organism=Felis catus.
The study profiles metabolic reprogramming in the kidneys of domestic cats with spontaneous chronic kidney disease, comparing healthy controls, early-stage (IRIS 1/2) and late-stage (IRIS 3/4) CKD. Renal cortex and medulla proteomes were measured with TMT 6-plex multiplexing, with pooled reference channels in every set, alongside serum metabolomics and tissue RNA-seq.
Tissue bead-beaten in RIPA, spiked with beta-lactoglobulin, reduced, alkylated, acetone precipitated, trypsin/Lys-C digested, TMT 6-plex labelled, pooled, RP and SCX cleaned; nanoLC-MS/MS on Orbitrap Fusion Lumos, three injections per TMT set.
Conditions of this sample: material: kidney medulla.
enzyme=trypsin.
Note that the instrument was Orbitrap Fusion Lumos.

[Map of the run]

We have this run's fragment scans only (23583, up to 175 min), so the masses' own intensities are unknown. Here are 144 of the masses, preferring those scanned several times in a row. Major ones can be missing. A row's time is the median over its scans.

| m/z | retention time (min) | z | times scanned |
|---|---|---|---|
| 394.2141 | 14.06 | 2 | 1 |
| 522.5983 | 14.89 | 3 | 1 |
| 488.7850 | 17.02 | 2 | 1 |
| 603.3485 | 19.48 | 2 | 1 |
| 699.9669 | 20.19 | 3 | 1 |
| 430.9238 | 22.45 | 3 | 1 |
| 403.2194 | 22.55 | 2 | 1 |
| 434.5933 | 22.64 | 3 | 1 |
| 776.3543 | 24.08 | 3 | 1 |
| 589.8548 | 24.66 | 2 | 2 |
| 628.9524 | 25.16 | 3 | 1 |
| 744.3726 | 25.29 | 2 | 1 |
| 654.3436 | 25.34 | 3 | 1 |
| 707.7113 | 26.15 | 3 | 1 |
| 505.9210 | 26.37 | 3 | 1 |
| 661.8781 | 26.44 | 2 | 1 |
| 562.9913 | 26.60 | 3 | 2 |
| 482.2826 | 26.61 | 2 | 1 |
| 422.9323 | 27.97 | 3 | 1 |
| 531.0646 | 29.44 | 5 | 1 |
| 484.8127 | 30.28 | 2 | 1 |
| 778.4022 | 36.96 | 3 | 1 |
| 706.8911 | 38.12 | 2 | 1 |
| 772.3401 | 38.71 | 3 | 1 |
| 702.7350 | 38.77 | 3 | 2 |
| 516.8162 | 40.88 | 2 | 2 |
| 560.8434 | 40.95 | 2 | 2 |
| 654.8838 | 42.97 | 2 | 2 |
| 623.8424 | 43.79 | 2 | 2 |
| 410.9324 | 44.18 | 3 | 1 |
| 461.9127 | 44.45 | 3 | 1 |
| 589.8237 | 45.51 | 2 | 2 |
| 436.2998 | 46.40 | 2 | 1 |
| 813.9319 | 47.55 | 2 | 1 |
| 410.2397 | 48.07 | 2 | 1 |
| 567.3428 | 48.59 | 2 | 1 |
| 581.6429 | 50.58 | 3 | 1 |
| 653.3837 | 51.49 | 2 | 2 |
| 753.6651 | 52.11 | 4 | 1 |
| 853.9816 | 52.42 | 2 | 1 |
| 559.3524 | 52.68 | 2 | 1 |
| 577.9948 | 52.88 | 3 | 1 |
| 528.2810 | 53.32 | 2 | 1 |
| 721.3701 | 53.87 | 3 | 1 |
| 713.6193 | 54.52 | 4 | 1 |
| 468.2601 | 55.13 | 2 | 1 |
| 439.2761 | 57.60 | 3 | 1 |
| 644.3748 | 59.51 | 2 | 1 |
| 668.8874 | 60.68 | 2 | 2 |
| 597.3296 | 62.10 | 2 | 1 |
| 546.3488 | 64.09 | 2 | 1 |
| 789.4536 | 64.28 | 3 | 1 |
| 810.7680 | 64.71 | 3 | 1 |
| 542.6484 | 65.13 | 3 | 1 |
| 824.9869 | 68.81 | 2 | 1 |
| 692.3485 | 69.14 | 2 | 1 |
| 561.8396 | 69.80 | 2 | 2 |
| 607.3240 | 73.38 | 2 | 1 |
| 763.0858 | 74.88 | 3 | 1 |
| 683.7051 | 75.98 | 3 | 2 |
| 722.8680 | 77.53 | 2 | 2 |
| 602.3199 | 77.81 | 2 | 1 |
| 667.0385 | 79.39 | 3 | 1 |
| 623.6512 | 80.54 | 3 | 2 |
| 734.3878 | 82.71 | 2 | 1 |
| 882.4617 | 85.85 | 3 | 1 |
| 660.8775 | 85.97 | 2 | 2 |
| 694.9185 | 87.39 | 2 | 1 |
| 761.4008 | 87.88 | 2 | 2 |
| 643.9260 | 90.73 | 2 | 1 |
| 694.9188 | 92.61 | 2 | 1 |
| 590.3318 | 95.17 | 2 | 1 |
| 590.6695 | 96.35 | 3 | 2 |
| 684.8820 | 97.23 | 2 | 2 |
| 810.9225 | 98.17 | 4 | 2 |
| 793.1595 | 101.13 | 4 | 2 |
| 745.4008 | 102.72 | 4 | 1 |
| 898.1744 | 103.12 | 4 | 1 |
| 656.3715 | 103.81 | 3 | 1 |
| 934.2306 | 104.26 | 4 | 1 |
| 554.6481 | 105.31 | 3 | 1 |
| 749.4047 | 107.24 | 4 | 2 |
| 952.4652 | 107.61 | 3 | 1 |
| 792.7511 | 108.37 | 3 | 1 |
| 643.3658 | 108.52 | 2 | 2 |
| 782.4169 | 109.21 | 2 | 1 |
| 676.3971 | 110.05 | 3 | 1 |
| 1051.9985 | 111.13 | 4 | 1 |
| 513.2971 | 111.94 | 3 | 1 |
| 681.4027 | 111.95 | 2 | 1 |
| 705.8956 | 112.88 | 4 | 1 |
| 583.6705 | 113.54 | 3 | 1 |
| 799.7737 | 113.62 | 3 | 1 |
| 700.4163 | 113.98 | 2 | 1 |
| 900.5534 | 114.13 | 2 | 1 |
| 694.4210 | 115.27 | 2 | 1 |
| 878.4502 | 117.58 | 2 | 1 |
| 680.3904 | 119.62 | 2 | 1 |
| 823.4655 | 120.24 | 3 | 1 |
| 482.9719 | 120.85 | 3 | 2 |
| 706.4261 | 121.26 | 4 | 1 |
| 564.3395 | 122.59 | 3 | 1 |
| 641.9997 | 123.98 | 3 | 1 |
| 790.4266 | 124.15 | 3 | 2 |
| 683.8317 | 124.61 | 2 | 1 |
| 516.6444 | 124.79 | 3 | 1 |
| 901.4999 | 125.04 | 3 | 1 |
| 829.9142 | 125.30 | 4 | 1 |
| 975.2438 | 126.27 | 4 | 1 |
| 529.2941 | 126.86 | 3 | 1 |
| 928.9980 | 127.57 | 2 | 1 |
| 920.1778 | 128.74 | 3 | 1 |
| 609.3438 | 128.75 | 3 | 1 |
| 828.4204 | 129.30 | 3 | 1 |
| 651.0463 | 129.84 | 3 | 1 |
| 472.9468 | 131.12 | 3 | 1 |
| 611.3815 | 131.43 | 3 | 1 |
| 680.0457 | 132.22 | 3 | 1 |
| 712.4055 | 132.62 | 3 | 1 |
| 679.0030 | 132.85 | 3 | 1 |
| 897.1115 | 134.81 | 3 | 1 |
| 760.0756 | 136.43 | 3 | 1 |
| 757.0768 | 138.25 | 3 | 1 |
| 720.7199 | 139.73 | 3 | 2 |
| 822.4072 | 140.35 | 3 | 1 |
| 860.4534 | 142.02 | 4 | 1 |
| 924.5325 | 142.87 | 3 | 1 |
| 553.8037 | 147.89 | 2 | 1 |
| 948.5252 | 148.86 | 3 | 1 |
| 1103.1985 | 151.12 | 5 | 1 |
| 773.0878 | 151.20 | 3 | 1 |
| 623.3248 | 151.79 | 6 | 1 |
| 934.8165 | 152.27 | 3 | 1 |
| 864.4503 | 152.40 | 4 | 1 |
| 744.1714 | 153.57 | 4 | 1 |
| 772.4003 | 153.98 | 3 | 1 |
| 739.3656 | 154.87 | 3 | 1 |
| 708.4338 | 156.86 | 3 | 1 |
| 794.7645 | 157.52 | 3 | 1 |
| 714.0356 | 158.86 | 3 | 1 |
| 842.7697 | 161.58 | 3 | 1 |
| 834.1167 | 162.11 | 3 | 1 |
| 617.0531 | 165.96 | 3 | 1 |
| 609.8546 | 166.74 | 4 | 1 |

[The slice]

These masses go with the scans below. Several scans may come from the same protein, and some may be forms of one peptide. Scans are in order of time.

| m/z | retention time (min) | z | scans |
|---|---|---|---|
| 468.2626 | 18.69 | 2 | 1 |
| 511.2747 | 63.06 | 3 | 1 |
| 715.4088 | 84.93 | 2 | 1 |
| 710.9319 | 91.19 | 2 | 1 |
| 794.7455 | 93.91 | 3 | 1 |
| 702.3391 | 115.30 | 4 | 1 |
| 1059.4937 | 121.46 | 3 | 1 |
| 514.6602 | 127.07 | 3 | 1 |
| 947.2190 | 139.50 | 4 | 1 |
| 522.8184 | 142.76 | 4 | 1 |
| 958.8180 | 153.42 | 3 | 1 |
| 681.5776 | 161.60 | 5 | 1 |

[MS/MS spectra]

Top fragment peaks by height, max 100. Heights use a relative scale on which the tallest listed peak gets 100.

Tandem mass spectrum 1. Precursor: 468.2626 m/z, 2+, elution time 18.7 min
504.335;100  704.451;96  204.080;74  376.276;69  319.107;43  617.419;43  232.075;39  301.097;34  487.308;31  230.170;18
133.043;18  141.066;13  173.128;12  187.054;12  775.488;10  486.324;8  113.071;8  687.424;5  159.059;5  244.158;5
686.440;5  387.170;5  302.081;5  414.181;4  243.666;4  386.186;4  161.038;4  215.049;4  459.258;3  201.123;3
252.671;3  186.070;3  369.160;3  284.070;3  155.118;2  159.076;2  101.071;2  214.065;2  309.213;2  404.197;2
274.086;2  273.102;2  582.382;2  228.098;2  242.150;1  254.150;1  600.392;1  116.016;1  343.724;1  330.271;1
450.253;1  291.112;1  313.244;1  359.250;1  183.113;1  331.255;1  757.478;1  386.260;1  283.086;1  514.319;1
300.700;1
Rank 1: TGC[Carbamidomethyl]IGAK[TMT6plex]
Confidence in the match: 0.80
Peak identities: {"C(cam) immonium": 133.043, "b2-H2O+": 141.066, "b2+": 159.076, "cleaved tag": 230.170, "IGA internal": 242.150, "a3+": 291.112, "y4-NH3++": 300.700, "b3-H2O+": 301.097, "y4++": 309.213, "b3+": 319.107, "y1-NH3+": 359.250, "y1+": 376.276, "b4-H2O+": 414.181, "precursor-H2O++": 459.258, "y3-H2O+": 486.324, "y3-NH3+": 487.308, "y3+": 504.335, "y4-NH3+": 600.392, "y4+": 617.419}

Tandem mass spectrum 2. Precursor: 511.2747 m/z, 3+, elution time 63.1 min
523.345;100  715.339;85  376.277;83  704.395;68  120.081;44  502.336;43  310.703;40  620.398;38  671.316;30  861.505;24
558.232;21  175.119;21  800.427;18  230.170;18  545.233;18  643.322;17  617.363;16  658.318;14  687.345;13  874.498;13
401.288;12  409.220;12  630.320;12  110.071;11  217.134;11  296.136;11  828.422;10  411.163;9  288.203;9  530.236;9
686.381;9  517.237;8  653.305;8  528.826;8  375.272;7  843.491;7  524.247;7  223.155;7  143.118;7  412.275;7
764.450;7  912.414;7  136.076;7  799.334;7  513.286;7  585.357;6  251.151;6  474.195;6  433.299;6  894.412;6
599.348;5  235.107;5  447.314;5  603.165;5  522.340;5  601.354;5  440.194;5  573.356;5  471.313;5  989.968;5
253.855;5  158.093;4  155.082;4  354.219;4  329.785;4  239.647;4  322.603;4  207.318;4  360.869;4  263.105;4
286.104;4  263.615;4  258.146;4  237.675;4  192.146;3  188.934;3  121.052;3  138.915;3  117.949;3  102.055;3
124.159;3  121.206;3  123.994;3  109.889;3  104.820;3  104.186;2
Rank 1: SDRDALGISDTLIR
Confidence in the match: 0.99
Peak identities: {"y1-NH3+": 158.093, "y1+": 175.119, "GIS internal": 258.146, "y2+": 288.203, "y3+": 401.288, "b4+": 474.195, "y4+": 502.336, "a5+": 517.237, "b5+": 545.233, "y5-H2O+": 599.348, "y5+": 617.363, "a6+": 630.320, "b6+": 658.318, "y6-H2O+": 686.381, "a7+": 687.345, "y6+": 704.395, "b7+": 715.339, "a8+": 800.427, "b8+": 828.422, "y8+": 874.498}

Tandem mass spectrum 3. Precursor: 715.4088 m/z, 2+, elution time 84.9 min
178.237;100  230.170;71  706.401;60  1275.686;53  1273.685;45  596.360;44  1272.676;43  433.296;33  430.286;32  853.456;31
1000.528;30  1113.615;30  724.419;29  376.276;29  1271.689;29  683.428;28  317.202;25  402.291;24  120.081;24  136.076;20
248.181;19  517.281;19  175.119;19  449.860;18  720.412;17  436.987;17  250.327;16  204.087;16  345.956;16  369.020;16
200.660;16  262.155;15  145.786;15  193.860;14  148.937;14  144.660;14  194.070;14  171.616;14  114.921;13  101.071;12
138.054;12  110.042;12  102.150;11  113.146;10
Rank 1: [TMT6plex]-SLFEQYGK[TMT6plex]
Confidence in the match: 0.99
Peak identities: {"Q immonium": 101.071, "F immonium": 120.081, "Y immonium": 136.076, "cleaved tag": 230.170, "b1+": 317.202, "y1+": 376.276, "a2+": 402.291, "b2+": 430.286, "y2+": 433.296, "y3+": 596.360, "b4+": 706.401, "y4+": 724.419, "y5+": 853.456, "y6+": 1000.528, "y7+": 1113.615}

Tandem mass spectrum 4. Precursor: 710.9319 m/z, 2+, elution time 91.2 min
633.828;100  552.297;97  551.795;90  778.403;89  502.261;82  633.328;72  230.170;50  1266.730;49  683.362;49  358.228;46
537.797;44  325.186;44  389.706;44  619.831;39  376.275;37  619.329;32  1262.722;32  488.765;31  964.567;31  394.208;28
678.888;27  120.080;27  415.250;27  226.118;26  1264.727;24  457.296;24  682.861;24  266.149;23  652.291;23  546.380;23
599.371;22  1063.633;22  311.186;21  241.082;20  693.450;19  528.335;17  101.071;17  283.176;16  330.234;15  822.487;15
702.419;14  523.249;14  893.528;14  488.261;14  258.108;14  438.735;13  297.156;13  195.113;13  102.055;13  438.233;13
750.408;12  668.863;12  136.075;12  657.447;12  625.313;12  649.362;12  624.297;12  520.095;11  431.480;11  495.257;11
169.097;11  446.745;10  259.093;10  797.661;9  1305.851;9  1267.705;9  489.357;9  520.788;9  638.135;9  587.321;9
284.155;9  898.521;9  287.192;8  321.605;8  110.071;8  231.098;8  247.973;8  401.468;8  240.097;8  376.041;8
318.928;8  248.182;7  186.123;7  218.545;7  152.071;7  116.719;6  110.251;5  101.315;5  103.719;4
Rank 1: [TMT6plex]-QVAAEFGLK[TMT6plex]
Confidence in the match: 0.99
Peak identities: {"Q immonium": 101.071, "E immonium": 102.055, "F immonium": 120.080, "cleaved tag": 230.170, "a1+": 330.234, "b1+": 358.228, "y1+": 376.275, "b2+": 457.296, "y2+": 489.357, "b3+": 528.335, "y3+": 546.380, "b4+": 599.371, "y4+": 693.450, "precursor-NH3++": 702.419, "y5+": 822.487, "y6+": 893.528, "y7+": 964.567, "y8+": 1063.633}

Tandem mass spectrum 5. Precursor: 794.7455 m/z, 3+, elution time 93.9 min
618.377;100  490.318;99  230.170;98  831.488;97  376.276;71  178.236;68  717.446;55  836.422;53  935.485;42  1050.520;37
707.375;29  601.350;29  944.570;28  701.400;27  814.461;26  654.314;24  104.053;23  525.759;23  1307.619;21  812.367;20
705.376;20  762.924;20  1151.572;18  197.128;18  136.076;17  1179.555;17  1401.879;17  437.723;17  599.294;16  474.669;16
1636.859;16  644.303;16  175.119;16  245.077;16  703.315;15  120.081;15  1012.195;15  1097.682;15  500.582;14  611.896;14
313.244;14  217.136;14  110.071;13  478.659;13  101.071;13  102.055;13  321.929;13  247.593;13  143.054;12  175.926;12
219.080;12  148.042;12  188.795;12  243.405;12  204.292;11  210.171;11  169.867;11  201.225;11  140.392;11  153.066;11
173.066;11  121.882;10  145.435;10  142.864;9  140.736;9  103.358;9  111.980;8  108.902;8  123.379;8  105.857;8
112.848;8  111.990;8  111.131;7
Rank 1: MSMK[TMT6plex]EVDEQMLNVQNK[TMT6plex]
Confidence in the match: 0.99
Peak identities: {"Q immonium": 101.071, "E immonium": 102.055, "M immonium": 104.053, "b2+": 219.080, "cleaved tag": 230.170, "DE internal": 245.077, "y1+": 376.276, "y2+": 490.318, "b7++": 525.759, "y3-NH3+": 601.350, "y3+": 618.377, "b9++": 654.314, "K[TMT6plex]EVD internal": 701.400, "SMK[TMT6plex]E internal": 705.376, "b4+": 707.375, "y4+": 717.446, "y5-NH3+": 814.461, "y5+": 831.488, "b5+": 836.422, "b6+": 935.485, "y6+": 944.570, "b7+": 1050.520, "b8+": 1179.555, "b9+": 1307.619}

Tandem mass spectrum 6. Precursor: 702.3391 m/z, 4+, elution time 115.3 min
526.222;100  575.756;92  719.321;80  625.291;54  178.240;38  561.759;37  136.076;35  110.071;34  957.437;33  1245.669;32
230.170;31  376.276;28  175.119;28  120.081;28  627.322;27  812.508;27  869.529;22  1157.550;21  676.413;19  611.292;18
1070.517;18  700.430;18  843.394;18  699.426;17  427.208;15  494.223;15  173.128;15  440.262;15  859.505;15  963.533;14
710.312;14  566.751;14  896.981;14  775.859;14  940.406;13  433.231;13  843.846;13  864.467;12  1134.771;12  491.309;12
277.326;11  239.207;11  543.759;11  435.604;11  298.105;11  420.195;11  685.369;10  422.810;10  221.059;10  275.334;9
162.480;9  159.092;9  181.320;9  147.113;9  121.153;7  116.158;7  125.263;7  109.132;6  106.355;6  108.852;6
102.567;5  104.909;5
Rank 1: [TMT6plex]-YM[Oxidation]N[Deamidated]GHSDVVMGLVSLNSESLHDR
Confidence in the match: 0.90
Peak identities: {"H immonium": 110.071, "Y immonium": 136.076, "y1+": 175.119, "cleaved tag": 230.170, "y3+": 427.208, "b7++": 526.222, "b8-H2O++": 566.751, "b8++": 575.756, "b9++": 625.291, "y5+": 627.322, "b11-H2O++": 710.312, "b11++": 719.321, "b12++": 775.859, "y7+": 843.394, "y8-NH3+": 940.406, "y8+": 957.437, "y9+": 1070.517, "y10+": 1157.550}

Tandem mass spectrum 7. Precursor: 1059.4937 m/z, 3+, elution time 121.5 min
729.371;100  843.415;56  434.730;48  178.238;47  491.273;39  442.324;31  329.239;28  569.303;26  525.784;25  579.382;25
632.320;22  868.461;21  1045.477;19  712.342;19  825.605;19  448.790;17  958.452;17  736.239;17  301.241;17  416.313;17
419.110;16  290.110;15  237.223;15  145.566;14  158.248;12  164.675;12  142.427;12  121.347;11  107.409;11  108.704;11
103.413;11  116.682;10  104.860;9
Rank 1: [TMT6plex]-VIHC[Carbamidomethyl]ELSSIDDNTMTWSDNPPLC[Carbamidomethyl]SR
Confidence in the match: 0.90
Peak identities: {"a1+": 301.241, "b1+": 329.239, "b5++": 434.730, "b2+": 442.324, "b6++": 491.273, "b7-H2O++": 525.784, "b8-H2O++": 569.303, "b3+": 579.382, "y5+": 632.320, "y6-NH3+": 712.342, "y6+": 729.371, "y7+": 843.415, "b5+": 868.461, "y9+": 1045.477}

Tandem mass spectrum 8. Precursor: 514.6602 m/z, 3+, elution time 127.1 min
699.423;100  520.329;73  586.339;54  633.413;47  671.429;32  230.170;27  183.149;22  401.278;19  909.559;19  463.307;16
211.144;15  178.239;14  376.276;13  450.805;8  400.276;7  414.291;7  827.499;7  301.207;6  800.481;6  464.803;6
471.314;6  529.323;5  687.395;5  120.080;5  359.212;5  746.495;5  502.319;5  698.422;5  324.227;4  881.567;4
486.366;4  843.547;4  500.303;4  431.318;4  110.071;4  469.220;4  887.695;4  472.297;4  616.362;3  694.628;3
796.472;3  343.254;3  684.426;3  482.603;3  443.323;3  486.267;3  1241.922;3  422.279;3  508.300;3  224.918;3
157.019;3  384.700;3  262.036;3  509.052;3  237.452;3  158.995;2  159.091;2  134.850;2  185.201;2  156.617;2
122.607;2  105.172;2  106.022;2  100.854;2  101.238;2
Rank 1: [TMT6plex]-ELGGIPIIGSK[TMT6plex]
Confidence in the match: 0.99
Peak identities: {"IP-CO internal": 183.149, "IP internal": 211.144, "cleaved tag": 230.170, "IPI internal": 324.227, "b1+": 359.212, "y1+": 376.276, "y6++": 422.279, "y2+": 463.307, "b2+": 472.297, "y3-H2O+": 502.319, "y3+": 520.329, "b3+": 529.323, "b4+": 586.339, "y4+": 633.413, "a5+": 671.429, "b5+": 699.423, "y5+": 746.495, "b6+": 796.472, "y6+": 843.547, "a7+": 881.567, "b7+": 909.559}

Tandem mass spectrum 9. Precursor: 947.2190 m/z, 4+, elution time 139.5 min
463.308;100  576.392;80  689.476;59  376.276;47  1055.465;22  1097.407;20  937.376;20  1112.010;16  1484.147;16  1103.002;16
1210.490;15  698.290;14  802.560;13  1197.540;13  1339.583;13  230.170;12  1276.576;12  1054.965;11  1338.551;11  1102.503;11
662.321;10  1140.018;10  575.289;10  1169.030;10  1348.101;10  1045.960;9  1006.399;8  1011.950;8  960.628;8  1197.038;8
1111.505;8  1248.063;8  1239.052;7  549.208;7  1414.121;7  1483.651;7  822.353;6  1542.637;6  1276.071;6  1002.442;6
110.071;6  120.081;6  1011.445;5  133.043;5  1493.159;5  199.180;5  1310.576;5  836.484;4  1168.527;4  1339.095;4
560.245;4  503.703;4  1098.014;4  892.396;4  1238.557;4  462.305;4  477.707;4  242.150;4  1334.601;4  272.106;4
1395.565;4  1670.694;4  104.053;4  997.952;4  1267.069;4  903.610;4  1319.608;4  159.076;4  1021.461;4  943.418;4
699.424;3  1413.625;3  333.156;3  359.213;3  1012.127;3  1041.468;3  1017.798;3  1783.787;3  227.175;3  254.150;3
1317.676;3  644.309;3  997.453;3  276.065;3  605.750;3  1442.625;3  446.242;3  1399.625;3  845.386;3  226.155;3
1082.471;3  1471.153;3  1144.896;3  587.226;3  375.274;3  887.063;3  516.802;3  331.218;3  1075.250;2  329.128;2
Rank 1: [TMT6plex]-ESESC[Carbamidomethyl]DC[Carbamidomethyl]LQGFQLTHSLGGGTGSGMGTLLISK[TMT6plex]
Confidence in the match: 0.99
Peak identities: {"M immonium": 104.053, "H immonium": 110.071, "F immonium": 120.081, "C(cam) immonium": 133.043, "GT internal": 159.076, "LL-CO internal": 199.180, "LL internal": 227.175, "cleaved tag": 230.170, "LQ internal": 242.150, "C[Carbamidomethyl]D internal": 276.065, "a1+": 331.218, "QGF internal": 333.156, "b1+": 359.213, "y1+": 376.276, "b2+": 446.242, "y2+": 463.308, "b3+": 575.289, "y3+": 576.392, "b4-H2O+": 644.309, "b4+": 662.321, "y4+": 689.476, "y5+": 802.560, "b5+": 822.353, "y6+": 903.610, "b6+": 937.376, "y7+": 960.628, "b15-H2O++": 1002.442, "b15++": 1011.445, "b15++ isotope": 1011.950, "b16-H2O++": 1045.960, "b16++": 1054.965, "b16++ isotope": 1055.465, "b7+": 1097.407, "b17-H2O++": 1102.503, "b17-NH3++": 1103.002, "b17++": 1111.505, "b17++ isotope": 1112.010, "b18++": 1140.018, "b19++": 1168.527, "b19++ isotope": 1169.030, "b20++": 1197.038, "b20++ isotope": 1197.540, "b8+": 1210.490, "b21-H2O++": 1238.557, "b21-NH3++": 1239.052, "b22-H2O++": 1267.069, "b22++": 1276.071, "b22++ isotope": 1276.576, "b23-H2O++": 1310.576, "b9+": 1338.551, "b24-H2O++": 1339.095, "b24-NH3++": 1339.583, "b24++": 1348.101, "b10+": 1395.565, "b25++": 1413.625, "b25++ isotope": 1414.121, "b27-H2O++": 1483.651, "b27-NH3++": 1484.147, "b11+": 1542.637, "b12+": 1670.694, "b13+": 1783.787}

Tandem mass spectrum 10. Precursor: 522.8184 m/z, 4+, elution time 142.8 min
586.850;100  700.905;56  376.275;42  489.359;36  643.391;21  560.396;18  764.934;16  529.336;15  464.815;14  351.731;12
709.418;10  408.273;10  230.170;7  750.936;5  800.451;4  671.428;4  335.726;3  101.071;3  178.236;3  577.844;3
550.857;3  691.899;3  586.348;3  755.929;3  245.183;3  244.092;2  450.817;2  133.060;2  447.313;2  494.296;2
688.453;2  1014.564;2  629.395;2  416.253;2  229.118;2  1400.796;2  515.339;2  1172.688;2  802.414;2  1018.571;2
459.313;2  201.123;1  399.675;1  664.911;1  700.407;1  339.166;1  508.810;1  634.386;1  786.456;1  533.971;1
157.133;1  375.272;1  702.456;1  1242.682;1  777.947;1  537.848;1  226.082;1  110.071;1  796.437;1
Rank 1: [TMT6plex]-K[TMT6plex]DILEDLDQALK[TMT6plex]
Confidence in the match: 0.99
Peak identities: {"Q immonium": 101.071, "DI-CO internal": 201.123, "DI internal": 229.118, "cleaved tag": 230.170, "DQ internal": 244.092, "y2++": 245.183, "b2++": 351.731, "y1+": 376.275, "b3++": 408.273, "b4++": 464.815, "y2+": 489.359, "b5++": 529.336, "y3+": 560.396, "b6-H2O++": 577.844, "b6++": 586.850, "b7-H2O++": 634.386, "b7++": 643.391, "y4-NH3+": 671.428, "y4+": 688.453, "b8-H2O++": 691.899, "b8++": 700.905, "b2+": 702.456, "b9-H2O++": 755.929, "b9++": 764.934, "y5-NH3+": 786.456, "b10++": 800.451, "y7-NH3+": 1014.564, "b6+": 1172.688, "b8+": 1400.796}

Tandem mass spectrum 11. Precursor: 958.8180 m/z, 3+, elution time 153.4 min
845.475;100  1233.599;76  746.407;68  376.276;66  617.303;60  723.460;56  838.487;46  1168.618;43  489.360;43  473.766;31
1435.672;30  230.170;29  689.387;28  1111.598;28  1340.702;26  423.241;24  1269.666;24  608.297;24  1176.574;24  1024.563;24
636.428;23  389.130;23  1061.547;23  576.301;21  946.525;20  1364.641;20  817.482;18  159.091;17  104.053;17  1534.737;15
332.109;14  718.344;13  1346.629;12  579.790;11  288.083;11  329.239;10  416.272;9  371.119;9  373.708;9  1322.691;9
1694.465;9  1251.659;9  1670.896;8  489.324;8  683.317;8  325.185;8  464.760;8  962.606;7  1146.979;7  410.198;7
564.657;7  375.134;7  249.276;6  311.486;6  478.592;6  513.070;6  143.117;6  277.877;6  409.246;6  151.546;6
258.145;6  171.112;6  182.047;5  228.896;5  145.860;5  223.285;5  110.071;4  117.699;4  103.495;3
Rank 1: [TMT6plex]-VSC[Carbamidomethyl]LGVTDDGMAVATGSWDSFLK[TMT6plex]
Confidence in the match: 0.99
Peak identities: {"M immonium": 104.053, "LG-CO internal": 143.117, "W immonium": 159.091, "LG internal": 171.112, "cleaved tag": 230.170, "GVT internal": 258.145, "DDG internal": 288.083, "b1+": 329.239, "TDD internal": 332.109, "DGMA internal": 375.134, "y1+": 376.276, "TDDG internal": 389.130, "b2+": 416.272, "y2+": 489.360, "b3+": 576.301, "y3+": 636.428, "b4+": 689.387, "y4+": 723.460, "b5+": 746.407, "a6+": 817.482, "y5+": 838.487, "b6+": 845.475, "b7+": 946.525, "y6+": 1024.563, "b8+": 1061.547, "y7+": 1111.598, "y8+": 1168.618, "b9+": 1176.574, "b10+": 1233.599, "y9-H2O+": 1251.659, "y9+": 1269.666, "y10-H2O+": 1322.691, "y10+": 1340.702, "b11-H2O+": 1346.629, "b11+": 1364.641, "b12+": 1435.672, "b13+": 1534.737}

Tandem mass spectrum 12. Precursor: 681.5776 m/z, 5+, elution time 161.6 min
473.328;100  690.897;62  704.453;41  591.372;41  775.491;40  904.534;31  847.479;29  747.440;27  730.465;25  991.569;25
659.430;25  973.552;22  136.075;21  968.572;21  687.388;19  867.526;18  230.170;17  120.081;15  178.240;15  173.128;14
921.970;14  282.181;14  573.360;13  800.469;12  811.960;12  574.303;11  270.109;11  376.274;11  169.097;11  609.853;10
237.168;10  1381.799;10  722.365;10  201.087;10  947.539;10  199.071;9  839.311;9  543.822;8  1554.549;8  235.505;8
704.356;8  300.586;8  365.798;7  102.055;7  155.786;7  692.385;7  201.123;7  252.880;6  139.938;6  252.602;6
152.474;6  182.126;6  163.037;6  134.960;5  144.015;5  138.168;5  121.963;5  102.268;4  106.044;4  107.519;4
Rank 1: [TMT6plex]-LFTLAESLGGYESLAELPAIMTHASVPK[TMT6plex]
Confidence in the match: 0.99
Peak identities: {"E immonium": 102.055, "F immonium": 120.081, "Y immonium": 136.075, "PA internal": 169.097, "SL-CO internal": 173.128, "AE internal": 201.087, "SL internal": 201.123, "cleaved tag": 230.170, "y2++": 237.168, "LPA internal": 282.181, "y1+": 376.274, "y2+": 473.328, "b3-H2O+": 573.360, "b3+": 591.372, "y4+": 659.430, "y11++": 690.897, "b4+": 704.453, "y5+": 730.465, "y12++": 747.440, "b5+": 775.491, "y13++": 811.960, "y14++": 847.479, "y6+": 867.526, "b6+": 904.534, "y16++": 947.539, "y7+": 968.572, "b7-H2O+": 973.552, "b7+": 991.569}

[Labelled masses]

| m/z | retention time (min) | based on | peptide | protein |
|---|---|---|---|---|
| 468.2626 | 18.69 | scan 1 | TGC[Carbamidomethyl]IGAK[TMT6plex] (uncertain) | ELOA, if the peptide is right |
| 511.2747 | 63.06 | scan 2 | SDRDALGISDTLIR | CTH |
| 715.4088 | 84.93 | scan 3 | [TMT6plex]-SLFEQYGK[TMT6plex] | RBM14 |
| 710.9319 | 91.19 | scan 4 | [TMT6plex]-QVAAEFGLK[TMT6plex] | CTH |
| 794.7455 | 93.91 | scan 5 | MSMK[TMT6plex]EVDEQMLNVQNK[TMT6plex] | TUBB4B |
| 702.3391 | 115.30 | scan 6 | [TMT6plex]-YM[Oxidation]N[Deamidated]GHSDVVMGLVSLNSESLHDR | CTH |
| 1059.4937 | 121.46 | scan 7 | [TMT6plex]-VIHC[Carbamidomethyl]ELSSIDDNTMTWSDNPPLC[Carbamidomethyl]SR | Membrane cofactor protein (A0ABI7W837) |
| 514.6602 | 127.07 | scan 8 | [TMT6plex]-ELGGIPIIGSK[TMT6plex] | LYPLA2 |
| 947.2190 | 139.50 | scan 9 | [TMT6plex]-ESESC[Carbamidomethyl]DC[Carbamidomethyl]LQGFQLTHSLGGGTGSGMGTLLISK[TMT6plex] | a variant or close relative of TUBB4B |
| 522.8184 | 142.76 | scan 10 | [TMT6plex]-K[TMT6plex]DILEDLDQALK[TMT6plex] | CTH |
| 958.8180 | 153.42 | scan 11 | [TMT6plex]-VSC[Carbamidomethyl]LGVTDDGMAVATGSWDSFLK[TMT6plex] | GNB1 |
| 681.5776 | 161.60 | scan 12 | [TMT6plex]-LFTLAESLGGYESLAELPAIMTHASVPK[TMT6plex] | CTH |

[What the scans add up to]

- Scans 2, 4, 6, 10 and 12: 5 peptides of Cystathionine gamma-lyase (CTH, A0ABI7Y2U1). These scans cover residues 123-131, 213-235, 334-375 and 384-395 of its 405 residues.
- Scans 5 and 9: 2 peptides of Tubulin beta chain (TUBB4B, A0ABI8AL25) or of its close relatives.